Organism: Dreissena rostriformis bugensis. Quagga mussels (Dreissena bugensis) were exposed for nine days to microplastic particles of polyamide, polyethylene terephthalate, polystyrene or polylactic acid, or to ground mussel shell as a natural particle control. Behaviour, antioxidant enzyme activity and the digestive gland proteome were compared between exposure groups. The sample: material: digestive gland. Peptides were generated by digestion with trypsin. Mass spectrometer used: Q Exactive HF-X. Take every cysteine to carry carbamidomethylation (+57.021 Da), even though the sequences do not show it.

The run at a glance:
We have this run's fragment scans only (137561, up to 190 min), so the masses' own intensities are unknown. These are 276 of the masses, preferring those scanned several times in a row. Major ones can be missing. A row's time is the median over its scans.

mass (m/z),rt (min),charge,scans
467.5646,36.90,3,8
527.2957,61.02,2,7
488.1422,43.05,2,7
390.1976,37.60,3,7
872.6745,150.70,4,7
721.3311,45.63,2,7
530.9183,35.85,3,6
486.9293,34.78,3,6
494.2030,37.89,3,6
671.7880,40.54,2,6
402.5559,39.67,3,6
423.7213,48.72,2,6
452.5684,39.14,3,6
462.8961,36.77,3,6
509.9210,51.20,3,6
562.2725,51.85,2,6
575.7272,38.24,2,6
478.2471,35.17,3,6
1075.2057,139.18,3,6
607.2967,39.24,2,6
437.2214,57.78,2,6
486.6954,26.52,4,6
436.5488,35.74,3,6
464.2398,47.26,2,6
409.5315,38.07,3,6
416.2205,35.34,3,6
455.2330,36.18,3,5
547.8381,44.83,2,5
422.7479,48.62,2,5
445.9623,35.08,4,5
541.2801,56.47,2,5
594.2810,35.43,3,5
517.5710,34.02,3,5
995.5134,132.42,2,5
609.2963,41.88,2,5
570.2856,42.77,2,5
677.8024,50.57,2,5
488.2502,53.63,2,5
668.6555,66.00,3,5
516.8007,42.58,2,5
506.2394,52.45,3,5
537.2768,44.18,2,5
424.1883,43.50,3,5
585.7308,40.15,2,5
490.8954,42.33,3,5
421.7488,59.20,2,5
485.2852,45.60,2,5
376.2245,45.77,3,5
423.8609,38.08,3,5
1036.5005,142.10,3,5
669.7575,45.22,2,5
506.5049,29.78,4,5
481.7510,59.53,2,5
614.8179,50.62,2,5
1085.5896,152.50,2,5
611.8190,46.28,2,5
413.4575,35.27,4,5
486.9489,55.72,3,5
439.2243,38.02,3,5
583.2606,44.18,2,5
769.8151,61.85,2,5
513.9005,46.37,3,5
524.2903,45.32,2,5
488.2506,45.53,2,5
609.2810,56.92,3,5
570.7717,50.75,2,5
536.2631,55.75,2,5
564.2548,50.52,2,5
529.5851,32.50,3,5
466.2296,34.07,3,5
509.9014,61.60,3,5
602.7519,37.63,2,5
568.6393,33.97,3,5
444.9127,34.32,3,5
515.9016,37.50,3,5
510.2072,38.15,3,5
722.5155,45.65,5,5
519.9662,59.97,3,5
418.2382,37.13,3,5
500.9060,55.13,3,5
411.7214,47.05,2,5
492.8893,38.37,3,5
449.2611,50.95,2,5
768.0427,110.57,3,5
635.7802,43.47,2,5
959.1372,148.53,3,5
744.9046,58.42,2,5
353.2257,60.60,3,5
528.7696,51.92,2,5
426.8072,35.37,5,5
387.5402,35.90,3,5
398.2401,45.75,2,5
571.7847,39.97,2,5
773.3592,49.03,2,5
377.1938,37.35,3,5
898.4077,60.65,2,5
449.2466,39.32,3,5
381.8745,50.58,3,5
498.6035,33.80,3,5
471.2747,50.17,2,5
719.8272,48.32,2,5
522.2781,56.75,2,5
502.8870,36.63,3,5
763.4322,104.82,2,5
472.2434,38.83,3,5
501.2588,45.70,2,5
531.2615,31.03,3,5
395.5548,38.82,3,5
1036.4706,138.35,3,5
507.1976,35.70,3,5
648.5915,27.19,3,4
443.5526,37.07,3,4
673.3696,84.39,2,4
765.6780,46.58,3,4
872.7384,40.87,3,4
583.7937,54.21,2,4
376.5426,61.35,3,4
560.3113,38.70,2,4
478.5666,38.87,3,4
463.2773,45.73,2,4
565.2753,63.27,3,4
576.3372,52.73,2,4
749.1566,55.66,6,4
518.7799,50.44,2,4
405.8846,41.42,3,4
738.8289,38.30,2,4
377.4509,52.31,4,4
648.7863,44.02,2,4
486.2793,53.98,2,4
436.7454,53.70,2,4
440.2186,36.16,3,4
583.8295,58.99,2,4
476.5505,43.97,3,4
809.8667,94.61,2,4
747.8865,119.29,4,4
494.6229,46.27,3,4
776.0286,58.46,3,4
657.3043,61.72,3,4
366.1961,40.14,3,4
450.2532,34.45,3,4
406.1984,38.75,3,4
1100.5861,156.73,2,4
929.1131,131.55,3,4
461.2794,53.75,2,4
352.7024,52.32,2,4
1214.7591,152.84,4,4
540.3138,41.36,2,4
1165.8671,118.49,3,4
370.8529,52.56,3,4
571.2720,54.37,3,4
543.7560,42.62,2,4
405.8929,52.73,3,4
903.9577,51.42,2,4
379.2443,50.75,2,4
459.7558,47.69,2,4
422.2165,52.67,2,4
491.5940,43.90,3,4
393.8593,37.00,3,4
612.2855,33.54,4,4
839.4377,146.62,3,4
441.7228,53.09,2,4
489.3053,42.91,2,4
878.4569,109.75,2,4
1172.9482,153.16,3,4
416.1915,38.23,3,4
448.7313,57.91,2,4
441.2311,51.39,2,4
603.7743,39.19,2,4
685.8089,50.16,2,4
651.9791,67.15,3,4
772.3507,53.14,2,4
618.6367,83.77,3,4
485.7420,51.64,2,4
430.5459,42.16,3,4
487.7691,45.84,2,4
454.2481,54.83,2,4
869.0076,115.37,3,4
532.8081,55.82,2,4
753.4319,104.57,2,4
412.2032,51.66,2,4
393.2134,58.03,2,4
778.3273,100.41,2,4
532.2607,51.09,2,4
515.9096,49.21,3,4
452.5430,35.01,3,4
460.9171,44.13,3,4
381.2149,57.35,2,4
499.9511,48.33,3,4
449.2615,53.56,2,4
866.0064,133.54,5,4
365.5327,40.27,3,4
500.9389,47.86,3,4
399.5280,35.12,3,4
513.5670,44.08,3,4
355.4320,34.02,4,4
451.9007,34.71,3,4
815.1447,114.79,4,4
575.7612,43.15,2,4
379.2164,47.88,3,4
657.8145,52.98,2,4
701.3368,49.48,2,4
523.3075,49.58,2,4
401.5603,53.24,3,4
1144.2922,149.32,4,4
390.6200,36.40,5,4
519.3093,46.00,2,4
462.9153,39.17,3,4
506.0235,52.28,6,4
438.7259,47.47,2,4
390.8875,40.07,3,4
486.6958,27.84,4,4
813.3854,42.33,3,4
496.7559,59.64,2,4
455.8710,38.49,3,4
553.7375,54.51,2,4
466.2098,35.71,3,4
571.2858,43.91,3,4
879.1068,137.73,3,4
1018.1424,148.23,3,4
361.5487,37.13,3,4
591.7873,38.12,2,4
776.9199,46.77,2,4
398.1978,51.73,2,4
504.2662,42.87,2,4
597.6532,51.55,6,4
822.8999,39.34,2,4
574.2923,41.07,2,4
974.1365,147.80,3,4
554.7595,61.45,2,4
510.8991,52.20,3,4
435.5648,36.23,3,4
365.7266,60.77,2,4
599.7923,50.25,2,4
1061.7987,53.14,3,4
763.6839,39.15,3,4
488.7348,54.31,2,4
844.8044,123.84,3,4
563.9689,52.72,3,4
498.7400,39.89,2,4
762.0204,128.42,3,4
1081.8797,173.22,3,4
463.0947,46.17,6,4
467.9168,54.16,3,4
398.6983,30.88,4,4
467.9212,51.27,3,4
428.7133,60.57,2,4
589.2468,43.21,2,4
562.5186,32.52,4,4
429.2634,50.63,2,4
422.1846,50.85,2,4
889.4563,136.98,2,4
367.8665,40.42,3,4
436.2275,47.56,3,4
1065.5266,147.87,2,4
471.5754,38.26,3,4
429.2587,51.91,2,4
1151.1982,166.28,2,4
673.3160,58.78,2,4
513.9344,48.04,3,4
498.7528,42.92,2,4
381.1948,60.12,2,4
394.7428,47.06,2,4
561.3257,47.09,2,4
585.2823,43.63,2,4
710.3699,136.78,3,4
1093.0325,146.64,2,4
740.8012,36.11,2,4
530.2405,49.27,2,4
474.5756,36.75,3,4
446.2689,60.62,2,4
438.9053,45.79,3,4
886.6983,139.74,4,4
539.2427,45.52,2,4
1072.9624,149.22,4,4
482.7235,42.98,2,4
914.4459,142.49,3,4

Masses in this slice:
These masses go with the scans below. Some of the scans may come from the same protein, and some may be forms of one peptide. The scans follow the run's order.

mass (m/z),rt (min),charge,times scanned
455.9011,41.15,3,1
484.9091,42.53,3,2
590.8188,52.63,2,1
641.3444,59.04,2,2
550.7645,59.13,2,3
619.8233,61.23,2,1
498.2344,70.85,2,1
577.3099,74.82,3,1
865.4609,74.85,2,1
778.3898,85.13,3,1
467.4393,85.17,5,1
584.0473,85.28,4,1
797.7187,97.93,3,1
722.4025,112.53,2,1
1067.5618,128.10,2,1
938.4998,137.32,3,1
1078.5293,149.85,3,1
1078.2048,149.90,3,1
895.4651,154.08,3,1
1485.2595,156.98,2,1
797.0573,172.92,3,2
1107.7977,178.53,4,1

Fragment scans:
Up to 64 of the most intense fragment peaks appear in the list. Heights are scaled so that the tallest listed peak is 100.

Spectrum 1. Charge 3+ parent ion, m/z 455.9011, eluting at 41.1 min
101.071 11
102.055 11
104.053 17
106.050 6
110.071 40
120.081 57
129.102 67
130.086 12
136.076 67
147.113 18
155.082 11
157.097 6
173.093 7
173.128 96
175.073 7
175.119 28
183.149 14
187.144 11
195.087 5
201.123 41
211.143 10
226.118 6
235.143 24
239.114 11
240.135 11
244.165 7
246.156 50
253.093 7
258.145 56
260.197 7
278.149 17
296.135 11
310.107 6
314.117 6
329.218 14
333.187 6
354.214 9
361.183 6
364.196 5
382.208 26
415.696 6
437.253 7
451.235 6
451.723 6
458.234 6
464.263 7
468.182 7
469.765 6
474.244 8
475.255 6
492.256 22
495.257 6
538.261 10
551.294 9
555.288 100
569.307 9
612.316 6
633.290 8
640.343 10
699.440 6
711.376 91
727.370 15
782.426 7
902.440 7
Matched peaks:
147.113: y1
260.197: y2
569.307: y5
640.343: y6
727.370: y7
239.114: b2
296.135: b3
492.256: b5
129.102: y1-H2O
130.086: y1-NH3
495.257: y4-NH3
551.294: y5-H2O
555.288: y11-H2O^2+
474.244: b5-H2O
464.263: a5
110.071: imm. H
120.081: imm. F
Leading candidate: HTGPVFSAGHDLK [0.99]
Protein: Enoyl-CoA hydratase domain-containing protein 3, mitochondrial (DPMN_102642, A0A9D4LKW1, Dreissena polymorpha)

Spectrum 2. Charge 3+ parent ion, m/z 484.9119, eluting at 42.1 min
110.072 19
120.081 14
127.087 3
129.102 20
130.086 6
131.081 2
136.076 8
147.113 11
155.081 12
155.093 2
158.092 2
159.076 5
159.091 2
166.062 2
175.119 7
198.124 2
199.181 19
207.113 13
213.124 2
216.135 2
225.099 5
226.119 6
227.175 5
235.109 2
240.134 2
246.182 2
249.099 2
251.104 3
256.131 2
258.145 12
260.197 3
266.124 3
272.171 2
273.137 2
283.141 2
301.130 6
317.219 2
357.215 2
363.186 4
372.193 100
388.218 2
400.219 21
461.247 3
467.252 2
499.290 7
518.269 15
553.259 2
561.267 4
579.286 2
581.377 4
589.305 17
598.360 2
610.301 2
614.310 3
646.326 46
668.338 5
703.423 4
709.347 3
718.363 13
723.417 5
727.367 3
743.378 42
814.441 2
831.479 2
Compared with scan 1, the neutral mass is about 87.03 Da heavier. Shared peaks include scan 1's y1, y2 and y7. Shifted by that mass: that scan's b5 to 579.286 (b6 here).
Matched peaks:
147.113: y1
260.197: y2
727.367: y7
225.099: b2
579.286: b6
129.102: y1-H2O
130.086: y1-NH3
357.215: y3-H2O
110.072: imm. H
120.081: imm. F
Leading candidate: SHTGPVFSAGHDLK [0.50]
Protein: Enoyl-CoA hydratase domain-containing protein 3, mitochondrial (DPMN_102642, A0A9D4LKW1, Dreissena polymorpha), if the peptide is right

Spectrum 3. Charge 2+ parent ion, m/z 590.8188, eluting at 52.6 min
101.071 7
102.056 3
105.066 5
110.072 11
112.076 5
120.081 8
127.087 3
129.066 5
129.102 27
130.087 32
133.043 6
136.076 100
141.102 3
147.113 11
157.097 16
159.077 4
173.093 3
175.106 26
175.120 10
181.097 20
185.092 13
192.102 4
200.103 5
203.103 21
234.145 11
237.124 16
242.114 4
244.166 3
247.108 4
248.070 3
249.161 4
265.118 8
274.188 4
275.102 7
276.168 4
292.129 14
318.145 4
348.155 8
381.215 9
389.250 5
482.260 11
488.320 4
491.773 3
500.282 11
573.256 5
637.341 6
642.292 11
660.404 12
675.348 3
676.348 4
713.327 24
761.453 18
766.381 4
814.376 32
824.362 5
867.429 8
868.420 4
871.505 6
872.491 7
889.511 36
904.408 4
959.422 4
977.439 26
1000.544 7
Matched peaks:
175.120: y1
276.168: y2
389.250: y3
488.320: y4
660.404: y6
761.453: y7
889.511: y8
292.129: b2
871.505: y8-H2O
872.491: y8-NH3
1000.544: y9-NH3
500.282: y9-H2O^2+
275.102: b2-NH3
101.071: imm. Q
136.076: imm. Y
Leading candidate: YQQTATVLTR [0.99]
Protein: Transglutaminase-like domain-containing protein (DPMN_165243, A0A9D4EVQ6, Dreissena polymorpha)

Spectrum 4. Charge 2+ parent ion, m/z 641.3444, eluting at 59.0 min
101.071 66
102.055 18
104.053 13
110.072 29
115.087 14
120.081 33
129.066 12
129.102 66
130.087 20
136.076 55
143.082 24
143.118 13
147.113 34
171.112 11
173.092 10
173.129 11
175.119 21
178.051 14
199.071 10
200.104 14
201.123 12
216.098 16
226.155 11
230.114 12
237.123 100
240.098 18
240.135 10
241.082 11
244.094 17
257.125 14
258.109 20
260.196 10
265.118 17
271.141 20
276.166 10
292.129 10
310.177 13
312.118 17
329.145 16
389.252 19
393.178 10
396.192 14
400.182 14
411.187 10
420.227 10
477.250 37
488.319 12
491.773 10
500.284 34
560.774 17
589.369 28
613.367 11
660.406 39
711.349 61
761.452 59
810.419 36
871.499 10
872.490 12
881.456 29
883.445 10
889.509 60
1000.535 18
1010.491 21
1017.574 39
Against scan 3, the neutral mass is about 101.05 Da heavier. Shared peaks include scan 3's y1, y2, y3, y4, y6, y7 and y8. Shifted by that mass: scan 3's b2 to 393.178 (b3 here).
Matched peaks:
175.119: y1
276.166: y2
389.252: y3
488.319: y4
589.369: y5
660.406: y6
761.452: y7
889.509: y8
1017.574: y9
265.118: b2
393.178: b3
871.499: y8-H2O
872.490: y8-NH3
1000.535: y9-NH3
500.284: y9-H2O^2+
237.123: a2
101.071: imm. Q
136.076: imm. Y
Leading candidate: TYQQTATVLTR [0.99]
Protein: Transglutaminase-like domain-containing protein (DPMN_165243, A0A9D4EVQ6, Dreissena polymorpha)

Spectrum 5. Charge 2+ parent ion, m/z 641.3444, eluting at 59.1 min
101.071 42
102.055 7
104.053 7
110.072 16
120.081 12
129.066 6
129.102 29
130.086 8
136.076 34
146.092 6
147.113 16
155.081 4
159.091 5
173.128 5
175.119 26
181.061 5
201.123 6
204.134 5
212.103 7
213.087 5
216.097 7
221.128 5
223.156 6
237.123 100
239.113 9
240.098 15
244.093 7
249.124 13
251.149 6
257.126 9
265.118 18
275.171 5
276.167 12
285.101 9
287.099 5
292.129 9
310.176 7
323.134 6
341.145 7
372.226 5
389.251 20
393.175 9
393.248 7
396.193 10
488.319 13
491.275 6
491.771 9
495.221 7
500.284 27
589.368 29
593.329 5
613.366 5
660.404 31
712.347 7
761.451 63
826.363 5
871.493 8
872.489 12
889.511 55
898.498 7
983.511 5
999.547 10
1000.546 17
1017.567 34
The same precursor as scan 4 and at about the same time. Recurring here: scan 4's y2, y3, y4, y5, y6, y7, y8 and y9.
Matched peaks:
175.119: y1
276.167: y2
389.251: y3
488.319: y4
589.368: y5
660.404: y6
761.451: y7
889.511: y8
1017.567: y9
265.118: b2
393.175: b3
372.226: y3-NH3
871.493: y8-H2O
872.489: y8-NH3
1000.546: y9-NH3
500.284: y9-H2O^2+
237.123: a2
173.128: int(TV-CO)
201.123: int(TV)
257.126: int(QQ)
292.129: int(YQ)
101.071: imm. Q
136.076: imm. Y
Leading candidate: TYQQTATVLTR [0.99]
Protein: Transglutaminase-like domain-containing protein (DPMN_165243, A0A9D4EVQ6, Dreissena polymorpha)

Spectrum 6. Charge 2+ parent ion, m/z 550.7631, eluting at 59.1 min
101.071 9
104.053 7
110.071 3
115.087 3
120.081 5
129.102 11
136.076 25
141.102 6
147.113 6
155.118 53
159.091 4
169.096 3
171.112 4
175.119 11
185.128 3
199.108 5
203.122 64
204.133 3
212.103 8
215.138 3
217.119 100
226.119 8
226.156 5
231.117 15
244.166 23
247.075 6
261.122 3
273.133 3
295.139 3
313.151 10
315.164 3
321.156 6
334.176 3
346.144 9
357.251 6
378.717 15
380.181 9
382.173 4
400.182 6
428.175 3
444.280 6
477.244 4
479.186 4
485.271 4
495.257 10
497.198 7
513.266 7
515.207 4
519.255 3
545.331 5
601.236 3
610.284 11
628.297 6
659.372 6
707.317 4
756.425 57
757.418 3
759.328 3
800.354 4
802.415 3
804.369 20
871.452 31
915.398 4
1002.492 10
Matched peaks:
147.113: y1
204.133: y2
519.255: y4
707.317: y6
804.369: y7
169.096: b2
129.102: y1-H2O
315.164: y3-H2O
915.398: y8-NH3
141.102: a2
101.071: imm. Q
104.053: imm. M
159.091: imm. W
Leading candidate: APQPGMWEGK [0.85]
Protein: Transglutaminase-like domain-containing protein (DPMN_165243, A0A9D4EVQ6, Dreissena polymorpha)

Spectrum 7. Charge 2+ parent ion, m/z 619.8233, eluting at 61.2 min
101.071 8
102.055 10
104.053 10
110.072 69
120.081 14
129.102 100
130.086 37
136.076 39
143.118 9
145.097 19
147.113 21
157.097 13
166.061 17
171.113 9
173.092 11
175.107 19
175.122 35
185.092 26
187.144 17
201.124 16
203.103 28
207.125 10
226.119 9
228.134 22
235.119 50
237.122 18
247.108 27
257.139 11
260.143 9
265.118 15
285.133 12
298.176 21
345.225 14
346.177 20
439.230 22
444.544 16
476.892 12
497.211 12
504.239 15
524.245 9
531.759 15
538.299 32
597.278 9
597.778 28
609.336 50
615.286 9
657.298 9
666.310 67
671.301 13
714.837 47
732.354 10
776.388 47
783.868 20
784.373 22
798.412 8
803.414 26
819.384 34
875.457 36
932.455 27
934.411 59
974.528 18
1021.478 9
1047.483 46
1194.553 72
Matched peaks:
175.122: y1
345.225: y3
776.388: y7
875.457: y8
974.528: y9
538.299: y10^2+
265.118: b2
247.108: b2-H2O
346.177: b3-H2O
934.411: b9-NH3
1047.483: b10-NH3
237.122: a2
101.071: imm. Q
136.076: imm. Y
Leading candidate: YTVVSQTDGIR [0.99]
Protein: Enoyl-CoA hydratase domain-containing protein 3, mitochondrial (DPMN_102642, A0A9D4LKW1, Dreissena polymorpha)

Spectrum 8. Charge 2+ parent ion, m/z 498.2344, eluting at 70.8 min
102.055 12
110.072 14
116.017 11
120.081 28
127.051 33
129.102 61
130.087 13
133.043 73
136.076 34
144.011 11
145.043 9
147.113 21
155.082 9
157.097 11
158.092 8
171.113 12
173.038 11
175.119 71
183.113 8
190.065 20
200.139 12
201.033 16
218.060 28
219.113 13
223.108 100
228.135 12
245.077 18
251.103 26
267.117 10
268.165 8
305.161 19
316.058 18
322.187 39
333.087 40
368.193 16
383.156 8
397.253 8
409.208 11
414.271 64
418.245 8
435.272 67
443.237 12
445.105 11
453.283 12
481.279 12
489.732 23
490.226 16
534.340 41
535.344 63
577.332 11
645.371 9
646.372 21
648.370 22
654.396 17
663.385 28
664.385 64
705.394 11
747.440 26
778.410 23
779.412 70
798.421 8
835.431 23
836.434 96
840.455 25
Matched peaks:
175.119: y1
322.187: y2
435.272: y3
534.340: y4
663.385: y5
778.410: y6
835.431: y7
218.060: b2
333.087: b3
158.092: y1-NH3
305.161: y2-NH3
418.245: y3-NH3
645.371: y5-H2O
133.043: a1
190.065: a2
102.055: imm. E
120.081: imm. F
Leading candidate: CGDEVLFR [0.99]
Protein: Transglutaminase-like domain-containing protein (DPMN_165243, A0A9D4EVQ6, Dreissena polymorpha)

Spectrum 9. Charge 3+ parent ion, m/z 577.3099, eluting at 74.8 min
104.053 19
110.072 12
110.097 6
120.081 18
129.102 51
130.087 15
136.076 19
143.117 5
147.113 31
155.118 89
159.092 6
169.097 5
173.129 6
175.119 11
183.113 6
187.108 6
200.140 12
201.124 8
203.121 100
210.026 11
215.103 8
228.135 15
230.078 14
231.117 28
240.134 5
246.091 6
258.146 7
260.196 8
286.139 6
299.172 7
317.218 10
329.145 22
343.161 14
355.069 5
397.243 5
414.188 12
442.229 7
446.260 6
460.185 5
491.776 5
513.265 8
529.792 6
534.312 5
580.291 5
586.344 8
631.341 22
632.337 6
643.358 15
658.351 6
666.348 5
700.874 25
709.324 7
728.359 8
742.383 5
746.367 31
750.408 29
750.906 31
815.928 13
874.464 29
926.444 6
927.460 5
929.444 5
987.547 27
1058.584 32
Matched peaks:
147.113: y1
260.196: y2
317.218: y3
446.260: y4
631.341: y6
746.367: y7
874.464: y8
987.547: y9
1058.584: y10
529.792: y10^2+
586.344: y11^2+
643.358: y12^2+
700.874: y13^2+
750.408: y14^2+
815.928: y15^2+
231.117: b2
129.102: y1-H2O
130.087: y1-NH3
728.359: y7-H2O
203.121: a2
187.108: int(VD-CO)
200.140: int(NL-CO)
215.103: int(VD)
228.135: int(NL)
230.078: int(DN)
299.172: int(NLA)
329.145: int(VDN)
343.161: int(DNL)
442.229: int(VDNL)
460.185: int(MVDN)
104.053: imm. M
750.906: y14^2+ isotope
Leading candidate: VMVDNLALKDGQEGIK [0.99]
Protein: Enoyl-CoA hydratase domain-containing protein 3, mitochondrial (DPMN_102642, A0A9D4LKW1, Dreissena polymorpha)

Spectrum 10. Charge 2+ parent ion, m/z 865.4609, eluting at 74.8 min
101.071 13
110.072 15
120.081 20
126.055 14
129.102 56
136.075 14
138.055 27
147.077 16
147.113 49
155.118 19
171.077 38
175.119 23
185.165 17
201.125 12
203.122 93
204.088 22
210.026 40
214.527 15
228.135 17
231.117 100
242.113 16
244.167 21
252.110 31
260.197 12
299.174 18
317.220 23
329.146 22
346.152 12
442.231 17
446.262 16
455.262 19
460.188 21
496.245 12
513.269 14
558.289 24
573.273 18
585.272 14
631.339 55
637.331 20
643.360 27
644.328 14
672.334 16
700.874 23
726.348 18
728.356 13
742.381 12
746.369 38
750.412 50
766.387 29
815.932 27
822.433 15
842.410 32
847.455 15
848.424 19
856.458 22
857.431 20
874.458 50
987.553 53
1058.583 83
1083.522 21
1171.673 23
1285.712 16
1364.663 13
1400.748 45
The same neutral mass as scan 9, at another charge and at about the same time. The peaks in common include that scan's y7, y8, y9, y10, y12^2+, y13^2+, y14^2+ and y15^2+.
Matched peaks:
147.113: y1
260.197: y2
317.220: y3
446.262: y4
631.339: y6
746.369: y7
874.458: y8
987.553: y9
1058.583: y10
1171.673: y11
1285.712: y12
643.360: y12^2+
1400.748: y13
700.874: y13^2+
750.412: y14^2+
815.932: y15^2+
231.117: b2
672.334: b6
856.458: b8
129.102: y1-H2O
728.356: y7-H2O
857.431: y8-NH3
726.348: b7-NH3
203.122: a2
228.135: int(NL)
299.174: int(NLA)
329.146: int(VDN)
442.231: int(VDNL)
460.188: int(MVDN)
101.071: imm. Q
Leading candidate: VMVDNLALKDGQEGIK [0.99]
Protein: Enoyl-CoA hydratase domain-containing protein 3, mitochondrial (DPMN_102642, A0A9D4LKW1, Dreissena polymorpha)

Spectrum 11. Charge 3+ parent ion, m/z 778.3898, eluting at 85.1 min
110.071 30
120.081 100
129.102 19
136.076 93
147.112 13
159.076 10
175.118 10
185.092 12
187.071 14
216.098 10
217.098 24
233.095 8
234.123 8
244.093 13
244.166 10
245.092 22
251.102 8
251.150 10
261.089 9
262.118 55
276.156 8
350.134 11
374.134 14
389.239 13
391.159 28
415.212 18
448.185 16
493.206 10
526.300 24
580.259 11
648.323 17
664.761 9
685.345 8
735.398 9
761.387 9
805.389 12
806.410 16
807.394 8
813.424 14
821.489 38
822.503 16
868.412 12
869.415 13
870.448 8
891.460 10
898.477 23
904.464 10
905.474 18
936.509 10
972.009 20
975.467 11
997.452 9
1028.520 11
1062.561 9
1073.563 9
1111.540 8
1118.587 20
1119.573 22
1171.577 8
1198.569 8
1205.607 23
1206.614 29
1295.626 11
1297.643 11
Matched peaks:
147.112: y1
276.156: y2
389.239: y3
526.300: y4
821.489: y7
936.509: y8
1073.563: y9
1297.643: y11
813.424: y14^2+
898.477: y16^2+
972.009: y17^2+
262.118: b2
391.159: b3
129.102: y1-H2O
245.092: b2-NH3
374.134: b3-NH3
234.123: a2
216.098: int(NT)
244.093: int(NE)
251.150: int(HL)
448.185: int(NEFG)
110.071: imm. H
120.081: imm. F
Leading candidate: FNEFGLNTLSHHDPVVHLEK [0.99]
Protein: Transglutaminase-like domain-containing protein (DPMN_165243, A0A9D4EVQ6, Dreissena polymorpha)

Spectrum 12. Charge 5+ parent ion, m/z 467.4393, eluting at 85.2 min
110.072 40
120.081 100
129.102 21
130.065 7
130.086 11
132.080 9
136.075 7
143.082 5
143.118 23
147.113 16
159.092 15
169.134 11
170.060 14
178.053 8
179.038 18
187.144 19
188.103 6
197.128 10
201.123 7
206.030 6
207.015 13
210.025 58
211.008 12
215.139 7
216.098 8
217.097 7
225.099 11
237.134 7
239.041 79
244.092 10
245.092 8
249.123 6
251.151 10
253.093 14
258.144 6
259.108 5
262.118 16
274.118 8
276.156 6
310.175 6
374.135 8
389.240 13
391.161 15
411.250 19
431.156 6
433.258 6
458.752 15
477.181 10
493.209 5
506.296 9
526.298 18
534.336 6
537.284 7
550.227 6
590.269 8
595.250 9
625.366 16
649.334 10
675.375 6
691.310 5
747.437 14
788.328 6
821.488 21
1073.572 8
The same neutral mass as scan 11, at another charge and at about the same time. Shared peaks include that scan's b2, b3, y1, y2, y3, y4, y7 and y9.
Matched peaks:
147.113: y1
276.156: y2
389.240: y3
526.298: y4
625.366: y5
821.488: y7
411.250: y7^2+
1073.572: y9
537.284: y9^2+
649.334: y11^2+
262.118: b2
391.161: b3
595.250: b5
129.102: y1-H2O
130.086: y1-NH3
258.144: y2-H2O
245.092: b2-NH3
374.135: b3-NH3
691.310: b6-NH3
433.258: int(PVVH)
477.181: int(SHHD)
110.072: imm. H
120.081: imm. F
Leading candidate: FNEFGLNTLSHHDPVVHLEK [0.99]
Protein: Transglutaminase-like domain-containing protein (DPMN_165243, A0A9D4EVQ6, Dreissena polymorpha)

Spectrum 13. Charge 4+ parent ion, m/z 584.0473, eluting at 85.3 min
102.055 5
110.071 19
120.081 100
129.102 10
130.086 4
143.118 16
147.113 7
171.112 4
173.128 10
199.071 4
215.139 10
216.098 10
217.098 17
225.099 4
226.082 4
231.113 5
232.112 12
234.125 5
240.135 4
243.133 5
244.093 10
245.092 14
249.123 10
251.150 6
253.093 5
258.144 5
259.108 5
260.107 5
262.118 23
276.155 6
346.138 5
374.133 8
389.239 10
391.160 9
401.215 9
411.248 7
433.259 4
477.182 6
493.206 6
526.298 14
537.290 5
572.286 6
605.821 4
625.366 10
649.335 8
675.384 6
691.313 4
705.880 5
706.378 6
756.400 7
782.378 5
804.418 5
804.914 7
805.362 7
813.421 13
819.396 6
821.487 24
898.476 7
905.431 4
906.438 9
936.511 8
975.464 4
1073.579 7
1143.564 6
The same neutral mass as scan 12, in a different charge state and at about the same time. The peaks in common include that scan's y3, y4, y5, y7, y7^2+, y9, y9^2+ and y11^2+.
Matched peaks:
147.113: y1
276.155: y2
389.239: y3
526.298: y4
625.366: y5
821.487: y7
411.248: y7^2+
936.511: y8
1073.579: y9
537.290: y9^2+
605.821: y10^2+
649.335: y11^2+
705.880: y12^2+
756.400: y13^2+
813.421: y14^2+
898.476: y16^2+
262.118: b2
391.160: b3
129.102: y1-H2O
130.086: y1-NH3
258.144: y2-H2O
804.418: y14-H2O^2+
804.914: y14-NH3^2+
245.092: b2-NH3
374.133: b3-NH3
691.313: b6-NH3
234.125: a2
143.118: int(GL-CO)
171.112: int(GL)
215.139: int(TL)
216.098: int(NT)
225.099: int(SH)
226.082: int(NE-H2O)
243.133: int(LE)
244.093: int(NE)
251.150: int(HL)
253.093: int(HD)
433.259: int(PVVH)
477.182: int(SHHD)
675.384: int(PVVHLE)
102.055: imm. E
110.071: imm. H
120.081: imm. F
706.378: y12^2+ isotope
Leading candidate: FNEFGLNTLSHHDPVVHLEK [0.99]
Protein: Transglutaminase-like domain-containing protein (DPMN_165243, A0A9D4EVQ6, Dreissena polymorpha)

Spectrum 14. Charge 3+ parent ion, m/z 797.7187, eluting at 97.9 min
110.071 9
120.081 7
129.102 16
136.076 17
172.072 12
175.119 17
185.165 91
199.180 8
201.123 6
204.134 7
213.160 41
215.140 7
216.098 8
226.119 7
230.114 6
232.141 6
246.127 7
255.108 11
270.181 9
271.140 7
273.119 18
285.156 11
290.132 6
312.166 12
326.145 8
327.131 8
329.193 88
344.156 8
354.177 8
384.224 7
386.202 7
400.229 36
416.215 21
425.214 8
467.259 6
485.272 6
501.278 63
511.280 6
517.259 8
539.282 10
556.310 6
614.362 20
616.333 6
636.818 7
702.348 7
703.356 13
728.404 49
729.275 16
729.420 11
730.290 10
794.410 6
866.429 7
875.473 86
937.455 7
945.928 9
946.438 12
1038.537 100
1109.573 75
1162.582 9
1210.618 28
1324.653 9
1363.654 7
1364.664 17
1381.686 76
Matched peaks:
175.119: y1
232.141: y2
329.193: y3
400.229: y4
501.278: y5
614.362: y6
728.404: y7
875.473: y8
1038.537: y9
1109.573: y10
1210.618: y11
1324.653: y12
1381.686: y13
945.928: b16^2+
312.166: y3-NH3
1364.664: y13-NH3
172.072: int(GN)
185.165: int(IV-CO)
213.160: int(IV)
215.140: int(IT)
216.098: int(NT)
226.119: int(APG)
255.108: int(GNT-H2O)
270.181: int(IVG)
271.140: int(VGN)
273.119: int(GNT)
344.156: int(GNTA)
384.224: int(IVGN)
120.081: imm. F
136.076: imm. Y
946.438: b16^2+ isotope
Leading candidate: GYCM[+15.9949]NRIVGNTAYFNITAPGR [0.99]
Protein: Transglutaminase-like domain-containing protein (DPMN_165243, A0A9D4EVQ6, Dreissena polymorpha)

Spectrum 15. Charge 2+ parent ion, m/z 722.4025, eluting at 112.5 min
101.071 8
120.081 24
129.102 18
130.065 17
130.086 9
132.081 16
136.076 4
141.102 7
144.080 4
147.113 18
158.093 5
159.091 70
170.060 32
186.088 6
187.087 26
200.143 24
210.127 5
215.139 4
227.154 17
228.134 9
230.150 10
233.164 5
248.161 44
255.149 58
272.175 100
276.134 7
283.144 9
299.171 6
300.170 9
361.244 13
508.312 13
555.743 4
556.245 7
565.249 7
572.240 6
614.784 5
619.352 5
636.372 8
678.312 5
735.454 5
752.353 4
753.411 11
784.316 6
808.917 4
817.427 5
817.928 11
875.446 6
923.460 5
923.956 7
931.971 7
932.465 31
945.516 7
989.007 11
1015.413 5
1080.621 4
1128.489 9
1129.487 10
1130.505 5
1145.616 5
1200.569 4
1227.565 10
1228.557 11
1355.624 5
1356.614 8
Matched peaks:
147.113: y1
945.516: y8
186.088: b2
299.171: b3
129.102: y1-H2O
130.086: y1-NH3
158.093: a2
101.071: imm. Q
Leading candidate: NALSLGMLQQLQK [0.60]
Protein: Enoyl-CoA hydratase domain-containing protein 3, mitochondrial (DPMN_102642, A0A9D4LKW1, Dreissena polymorpha), if the peptide is right

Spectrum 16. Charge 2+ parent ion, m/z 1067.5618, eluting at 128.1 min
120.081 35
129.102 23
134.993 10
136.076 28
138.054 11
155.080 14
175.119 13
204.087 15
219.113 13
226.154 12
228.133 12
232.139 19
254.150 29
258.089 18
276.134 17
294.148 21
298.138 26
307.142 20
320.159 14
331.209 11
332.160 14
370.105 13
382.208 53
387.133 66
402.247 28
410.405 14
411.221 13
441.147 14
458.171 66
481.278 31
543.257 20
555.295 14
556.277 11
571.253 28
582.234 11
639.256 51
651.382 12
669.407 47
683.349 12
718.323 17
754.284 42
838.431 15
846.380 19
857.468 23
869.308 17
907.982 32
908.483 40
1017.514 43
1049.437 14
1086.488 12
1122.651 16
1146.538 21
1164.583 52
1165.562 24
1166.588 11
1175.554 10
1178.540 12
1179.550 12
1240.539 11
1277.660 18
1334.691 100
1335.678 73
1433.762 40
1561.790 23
Matched peaks:
175.119: y1
232.139: y2
331.209: y3
402.247: y4
669.407: y7
1017.514: y10
1164.583: y11
1334.691: y13
1433.762: y14
907.982: y18^2+
219.113: b2
320.159: b3
555.295: b6-H2O
683.349: b7-H2O
228.133: int(AVG)
254.150: int(PGV)
382.208: int(PGVQ)
481.278: int(PGVQV)
120.081: imm. F
908.483: y18^2+ isotope
Leading candidate: FATPGVQVGLFCSTPAVAVGR [0.99]
Protein: Enoyl-CoA hydratase domain-containing protein 3, mitochondrial (DPMN_102642, A0A9D4LKW1, Dreissena polymorpha)

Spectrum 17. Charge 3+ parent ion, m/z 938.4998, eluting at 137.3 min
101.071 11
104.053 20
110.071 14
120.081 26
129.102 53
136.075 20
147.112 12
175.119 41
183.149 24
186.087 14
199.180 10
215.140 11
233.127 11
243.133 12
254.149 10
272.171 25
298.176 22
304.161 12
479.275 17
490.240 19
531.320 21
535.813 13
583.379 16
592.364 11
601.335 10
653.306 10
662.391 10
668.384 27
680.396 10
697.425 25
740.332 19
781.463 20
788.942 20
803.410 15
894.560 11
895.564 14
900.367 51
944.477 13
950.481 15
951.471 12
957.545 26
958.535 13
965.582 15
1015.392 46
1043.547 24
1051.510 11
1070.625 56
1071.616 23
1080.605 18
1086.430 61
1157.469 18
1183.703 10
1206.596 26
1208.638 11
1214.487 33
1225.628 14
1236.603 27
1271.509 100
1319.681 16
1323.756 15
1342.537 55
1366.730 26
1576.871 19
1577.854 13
Matched peaks:
175.119: y1
531.320: y5
668.384: y6
781.463: y7
894.560: y8
965.582: y9
1080.605: y10
1366.730: y13
1576.871: y15
788.942: y15^2+
803.410: b7
950.481: b8
1051.510: b9
1236.603: b11
1319.681: b25^2+
951.471: b18-NH3^2+
298.176: int(PIS)
101.071: imm. Q
104.053: imm. M
110.071: imm. H
120.081: imm. F
895.564: y8 isotope
Leading candidate: KVAMEMLFTGQPISAQDALLHGLVSR picked at isotope +1 [0.90]
Protein: Enoyl-CoA hydratase domain-containing protein 3, mitochondrial (DPMN_102642, A0A9D4LKW1, Dreissena polymorpha)

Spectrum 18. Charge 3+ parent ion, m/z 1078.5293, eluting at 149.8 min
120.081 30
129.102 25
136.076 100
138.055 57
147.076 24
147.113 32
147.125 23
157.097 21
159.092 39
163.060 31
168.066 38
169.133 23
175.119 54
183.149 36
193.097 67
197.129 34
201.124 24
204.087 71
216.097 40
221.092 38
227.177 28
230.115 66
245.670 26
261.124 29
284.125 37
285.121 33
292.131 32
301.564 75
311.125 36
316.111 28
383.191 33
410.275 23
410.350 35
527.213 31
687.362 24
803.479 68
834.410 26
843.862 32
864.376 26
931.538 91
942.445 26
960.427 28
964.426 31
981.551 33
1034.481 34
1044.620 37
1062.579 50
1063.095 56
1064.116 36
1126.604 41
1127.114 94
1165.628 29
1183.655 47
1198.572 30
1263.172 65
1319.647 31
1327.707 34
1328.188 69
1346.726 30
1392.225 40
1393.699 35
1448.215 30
Matched peaks:
175.119: y1
803.479: y7
931.538: y8
1044.620: y9
1346.726: y12
1062.579: y18^2+
1126.604: y19^2+
1263.172: y21^2+
1327.707: y22^2+
1392.225: y23^2+
221.092: b2
1448.215: y24-NH3^2+
193.097: a2
136.076: imm. Y
1127.114: y19^2+ isotope
Leading candidate: GYTQ[+0.9840]EECLQYRPVVYSNTIQSMIAIIR [0.25] / GYTQEECLQYRPVVYSNTIQSMIAIIR picked at isotope +1 [0.05] / GYTQEECLQ[+0.9840]YRPVVYSNTIQSMIAIIR [0.05]
Protein: Uncharacterized protein (DPMN_118369, A0A9D4JLL8, Dreissena polymorpha), if the peptide is right

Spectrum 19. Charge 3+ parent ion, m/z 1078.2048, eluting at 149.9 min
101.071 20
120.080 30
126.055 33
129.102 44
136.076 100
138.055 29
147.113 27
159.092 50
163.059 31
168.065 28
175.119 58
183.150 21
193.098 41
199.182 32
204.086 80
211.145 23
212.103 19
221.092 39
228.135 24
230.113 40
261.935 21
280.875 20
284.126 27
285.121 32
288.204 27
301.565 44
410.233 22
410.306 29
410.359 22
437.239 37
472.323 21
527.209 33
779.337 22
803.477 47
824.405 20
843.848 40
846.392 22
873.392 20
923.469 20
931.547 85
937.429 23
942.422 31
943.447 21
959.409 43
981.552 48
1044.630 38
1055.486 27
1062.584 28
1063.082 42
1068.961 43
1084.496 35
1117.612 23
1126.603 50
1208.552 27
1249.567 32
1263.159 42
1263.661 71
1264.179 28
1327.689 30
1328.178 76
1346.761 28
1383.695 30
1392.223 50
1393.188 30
Matched peaks:
175.119: y1
288.204: y2
472.323: y4
803.477: y7
931.547: y8
1044.630: y9
1346.761: y12
1062.584: y18^2+
1126.603: y19^2+
1263.159: y21^2+
1327.689: y22^2+
1392.223: y23^2+
221.092: b2
1117.612: y19-H2O^2+
1383.695: y23-NH3^2+
193.098: a2
101.071: imm. Q
136.076: imm. Y
1063.082: y18^2+ isotope
1263.661: y21^2+ isotope
Leading candidate: GYTQEECLQYRPVVYSNTIQSMIAIIR [0.99]
Protein: Uncharacterized protein (DPMN_118369, A0A9D4JLL8, Dreissena polymorpha)

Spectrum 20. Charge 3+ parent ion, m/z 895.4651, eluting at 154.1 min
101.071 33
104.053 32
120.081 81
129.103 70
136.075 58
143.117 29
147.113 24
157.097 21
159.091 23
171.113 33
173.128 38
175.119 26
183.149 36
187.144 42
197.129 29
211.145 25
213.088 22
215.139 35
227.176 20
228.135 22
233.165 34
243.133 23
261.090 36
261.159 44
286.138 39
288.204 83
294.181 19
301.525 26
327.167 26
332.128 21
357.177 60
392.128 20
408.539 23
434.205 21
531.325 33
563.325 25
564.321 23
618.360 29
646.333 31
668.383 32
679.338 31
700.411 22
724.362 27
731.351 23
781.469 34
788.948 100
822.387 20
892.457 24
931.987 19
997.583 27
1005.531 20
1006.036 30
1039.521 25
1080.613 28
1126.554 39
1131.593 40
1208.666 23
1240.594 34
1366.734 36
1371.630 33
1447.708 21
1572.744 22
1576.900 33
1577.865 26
Matched peaks:
175.119: y1
531.325: y5
668.383: y6
781.469: y7
1080.613: y10
1208.666: y11
1366.734: y13
1576.900: y15
788.948: y15^2+
1005.531: y19^2+
171.113: b2
822.387: b7
143.117: a2
332.128: int(AME)
392.128: int(MEM)
434.205: int(FTGQ)
101.071: imm. Q
104.053: imm. M
120.081: imm. F
1006.036: y19^2+ isotope
Leading candidate: VAMEMLFTGQPISAQDALLHGLVSR [0.90]
Protein: Enoyl-CoA hydratase domain-containing protein 3, mitochondrial (DPMN_102642, A0A9D4LKW1, Dreissena polymorpha)

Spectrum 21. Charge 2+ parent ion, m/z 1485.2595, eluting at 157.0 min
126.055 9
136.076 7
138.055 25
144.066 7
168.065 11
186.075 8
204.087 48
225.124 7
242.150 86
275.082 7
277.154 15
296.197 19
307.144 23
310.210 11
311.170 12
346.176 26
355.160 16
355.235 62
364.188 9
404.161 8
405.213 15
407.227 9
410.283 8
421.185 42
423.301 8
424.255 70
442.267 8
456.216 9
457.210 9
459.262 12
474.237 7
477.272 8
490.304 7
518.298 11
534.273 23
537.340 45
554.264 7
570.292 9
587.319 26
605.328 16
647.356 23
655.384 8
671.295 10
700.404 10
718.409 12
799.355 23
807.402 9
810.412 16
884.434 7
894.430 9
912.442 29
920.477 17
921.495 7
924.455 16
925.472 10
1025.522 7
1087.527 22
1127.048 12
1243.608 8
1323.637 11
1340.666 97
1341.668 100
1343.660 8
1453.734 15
Matched peaks:
307.144: y2
421.185: y3
534.273: y4
647.356: y5
810.412: y6
924.455: y7
1087.527: y8
1243.608: y10
1340.666: y11
1453.734: y12
242.150: b2
355.235: b3
518.298: b4
605.328: b5
718.409: b6
404.161: y3-NH3
1323.637: y11-NH3
225.124: b2-NH3
587.319: b5-H2O
700.404: b6-H2O
490.304: a4
275.082: int(NC)
277.154: int(LY)
346.176: int(LYS-H2O)
355.160: int(PAAD)
364.188: int(LYS)
405.213: int(QLY)
477.272: int(LYSI)
554.264: int(YNYL)
136.076: imm. Y
1341.668: y11 isotope
Leading candidate: LQLYSIPAADTSQQLPGVYNYLINCK [0.98]
Protein: Transglutaminase-like domain-containing protein (DPMN_165243, A0A9D4EVQ6, Dreissena polymorpha)

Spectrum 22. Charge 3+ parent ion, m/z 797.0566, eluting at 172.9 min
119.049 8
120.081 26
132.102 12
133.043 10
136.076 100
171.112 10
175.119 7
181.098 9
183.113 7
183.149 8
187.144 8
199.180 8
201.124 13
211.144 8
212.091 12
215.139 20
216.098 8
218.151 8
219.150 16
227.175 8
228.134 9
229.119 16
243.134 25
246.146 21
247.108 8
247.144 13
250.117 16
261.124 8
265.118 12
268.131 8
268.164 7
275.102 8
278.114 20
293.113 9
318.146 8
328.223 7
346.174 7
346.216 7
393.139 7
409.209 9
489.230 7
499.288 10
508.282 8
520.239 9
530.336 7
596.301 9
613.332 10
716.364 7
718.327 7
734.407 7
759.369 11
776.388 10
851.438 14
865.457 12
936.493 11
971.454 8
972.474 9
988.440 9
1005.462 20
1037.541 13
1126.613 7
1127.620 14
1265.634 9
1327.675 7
Matched peaks:
132.102: y1
246.146: y2
409.209: y3
865.457: y7
936.493: y8
201.124: b2
499.288: b5
613.332: b6
776.388: b7
1005.462: b10
228.134: y2-H2O
229.119: y2-NH3
520.239: y4-H2O
183.113: b2-H2O
596.301: b6-NH3
759.369: b7-NH3
988.440: b10-NH3
278.114: int(YGG)
328.223: int(TLL)
393.139: int(YGGD)
136.076: imm. Y
Leading candidate: VTLNANYGGDPTSYATLLEYNI [0.90]
Protein: Transglutaminase-like domain-containing protein (DPMN_165243, A0A9D4EVQ6, Dreissena polymorpha)

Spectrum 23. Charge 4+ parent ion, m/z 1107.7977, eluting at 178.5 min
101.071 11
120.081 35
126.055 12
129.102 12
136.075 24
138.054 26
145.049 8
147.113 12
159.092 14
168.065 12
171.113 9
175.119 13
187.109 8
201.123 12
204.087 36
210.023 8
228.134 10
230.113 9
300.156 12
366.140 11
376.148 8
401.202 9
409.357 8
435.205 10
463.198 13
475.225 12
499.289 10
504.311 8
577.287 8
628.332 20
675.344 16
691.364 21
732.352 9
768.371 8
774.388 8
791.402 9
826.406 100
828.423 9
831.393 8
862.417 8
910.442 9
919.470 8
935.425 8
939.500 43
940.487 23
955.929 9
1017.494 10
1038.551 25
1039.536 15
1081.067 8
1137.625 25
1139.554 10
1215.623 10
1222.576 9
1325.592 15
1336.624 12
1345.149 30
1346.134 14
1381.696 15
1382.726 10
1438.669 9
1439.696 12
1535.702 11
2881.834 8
Matched peaks:
147.113: y1
826.406: y7
939.500: y8
1038.551: y9
1137.625: y10
201.123: b2
499.289: b5
1535.702: b14
768.371: b14^2+
955.929: b17^2+
1336.624: b24^2+
129.102: y1-H2O
910.442: b9-NH3
300.156: int(IDA)
376.148: int(DYP)
101.071: imm. Q
120.081: imm. F
136.075: imm. Y
Leading candidate: VTANLIDAESDKDYPDYVFTQTQGSVVSFVVVLPNTGFYK picked at isotope +1 [0.50] / VTANLIDAESDKDYPDYVFTQTQ[+0.9840]GSVVSFVVVLPNTGFYK [0.20] / VTANLIDAESDKDYPDYVFTQ[+0.9840]TQGSVVSFVVVLPNTGFYK [0.20]
Deamidation and a 13C precursor both add about 1 Da.
Protein: Transglutaminase-like domain-containing protein (DPMN_165243, A0A9D4EVQ6, Dreissena polymorpha)

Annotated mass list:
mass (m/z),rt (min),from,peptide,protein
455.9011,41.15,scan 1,HTGPVFSAGHDLK,"Enoyl-CoA hydratase domain-containing protein 3, mitochondrial (A0A9D4LKW1)"
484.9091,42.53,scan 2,SHTGPVFSAGHDLK (uncertain),"Enoyl-CoA hydratase domain-containing protein 3, mitochondrial (A0A9D4LKW1), if the peptide is right"
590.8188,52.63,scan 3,YQQTATVLTR,Transglutaminase-like domain-containing protein (A0A9D4EVQ6)
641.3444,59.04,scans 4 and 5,TYQQTATVLTR,Transglutaminase-like domain-containing protein (A0A9D4EVQ6)
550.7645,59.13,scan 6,APQPGMWEGK,Transglutaminase-like domain-containing protein (A0A9D4EVQ6)
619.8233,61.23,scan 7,YTVVSQTDGIR,"Enoyl-CoA hydratase domain-containing protein 3, mitochondrial (A0A9D4LKW1)"
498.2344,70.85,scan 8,CGDEVLFR,Transglutaminase-like domain-containing protein (A0A9D4EVQ6)
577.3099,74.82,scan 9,VMVDNLALKDGQEGIK,"Enoyl-CoA hydratase domain-containing protein 3, mitochondrial (A0A9D4LKW1)"
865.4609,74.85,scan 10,VMVDNLALKDGQEGIK,"Enoyl-CoA hydratase domain-containing protein 3, mitochondrial (A0A9D4LKW1)"
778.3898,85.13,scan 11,FNEFGLNTLSHHDPVVHLEK,Transglutaminase-like domain-containing protein (A0A9D4EVQ6)
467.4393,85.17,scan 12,FNEFGLNTLSHHDPVVHLEK,Transglutaminase-like domain-containing protein (A0A9D4EVQ6)
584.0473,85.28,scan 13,FNEFGLNTLSHHDPVVHLEK,Transglutaminase-like domain-containing protein (A0A9D4EVQ6)
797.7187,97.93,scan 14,GYCM[+15.9949]NRIVGNTAYFNITAPGR,Transglutaminase-like domain-containing protein (A0A9D4EVQ6)
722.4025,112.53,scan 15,NALSLGMLQQLQK (uncertain),"Enoyl-CoA hydratase domain-containing protein 3, mitochondrial (A0A9D4LKW1), if the peptide is right"
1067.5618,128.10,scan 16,FATPGVQVGLFCSTPAVAVGR,"Enoyl-CoA hydratase domain-containing protein 3, mitochondrial (A0A9D4LKW1)"
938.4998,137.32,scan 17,KVAMEMLFTGQPISAQDALLHGLVSR picked at isotope +1,"Enoyl-CoA hydratase domain-containing protein 3, mitochondrial (A0A9D4LKW1)"
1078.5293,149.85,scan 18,GYTQ[+0.9840]EECLQYRPVVYSNTIQSMIAIIR (only a guess),"Uncharacterized protein (A0A9D4JLL8), if the peptide is right"
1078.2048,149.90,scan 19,GYTQEECLQYRPVVYSNTIQSMIAIIR,Uncharacterized protein (A0A9D4JLL8)
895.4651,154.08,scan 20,VAMEMLFTGQPISAQDALLHGLVSR,"Enoyl-CoA hydratase domain-containing protein 3, mitochondrial (A0A9D4LKW1)"
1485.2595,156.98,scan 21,LQLYSIPAADTSQQLPGVYNYLINCK,Transglutaminase-like domain-containing protein (A0A9D4EVQ6)
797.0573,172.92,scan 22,VTLNANYGGDPTSYATLLEYNI,Transglutaminase-like domain-containing protein (A0A9D4EVQ6)
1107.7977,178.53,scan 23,VTANLIDAESDKDYPDYVFTQTQGSVVSFVVVLPNTGFYK picked at isotope +1 (uncertain),Transglutaminase-like domain-containing protein (A0A9D4EVQ6)

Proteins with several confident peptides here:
- Scans 1, 7, 9, 10, 16, 17 and 20: 6 peptides of Enoyl-CoA hydratase domain-containing protein 3, mitochondrial (DPMN_102642, A0A9D4LKW1, Dreissena polymorpha). These scans cover residues 34-44, 83-95, 157-177, 182-207 and 258-273 of its 291 residues. Scans 2 and 15 may belong here too.
- Scans 3, 4, 5, 6, 8, 11, 12, 13, 14, 21, 22 and 23: 9 peptides of Transglutaminase-like domain-containing protein (DPMN_165243, A0A9D4EVQ6, Dreissena polymorpha). These scans cover residues 982-992, 1024-1044, 1096-1115, 1130-1195, 1227-1234, 1256-1265 and 1278-1299 of its 1299 residues.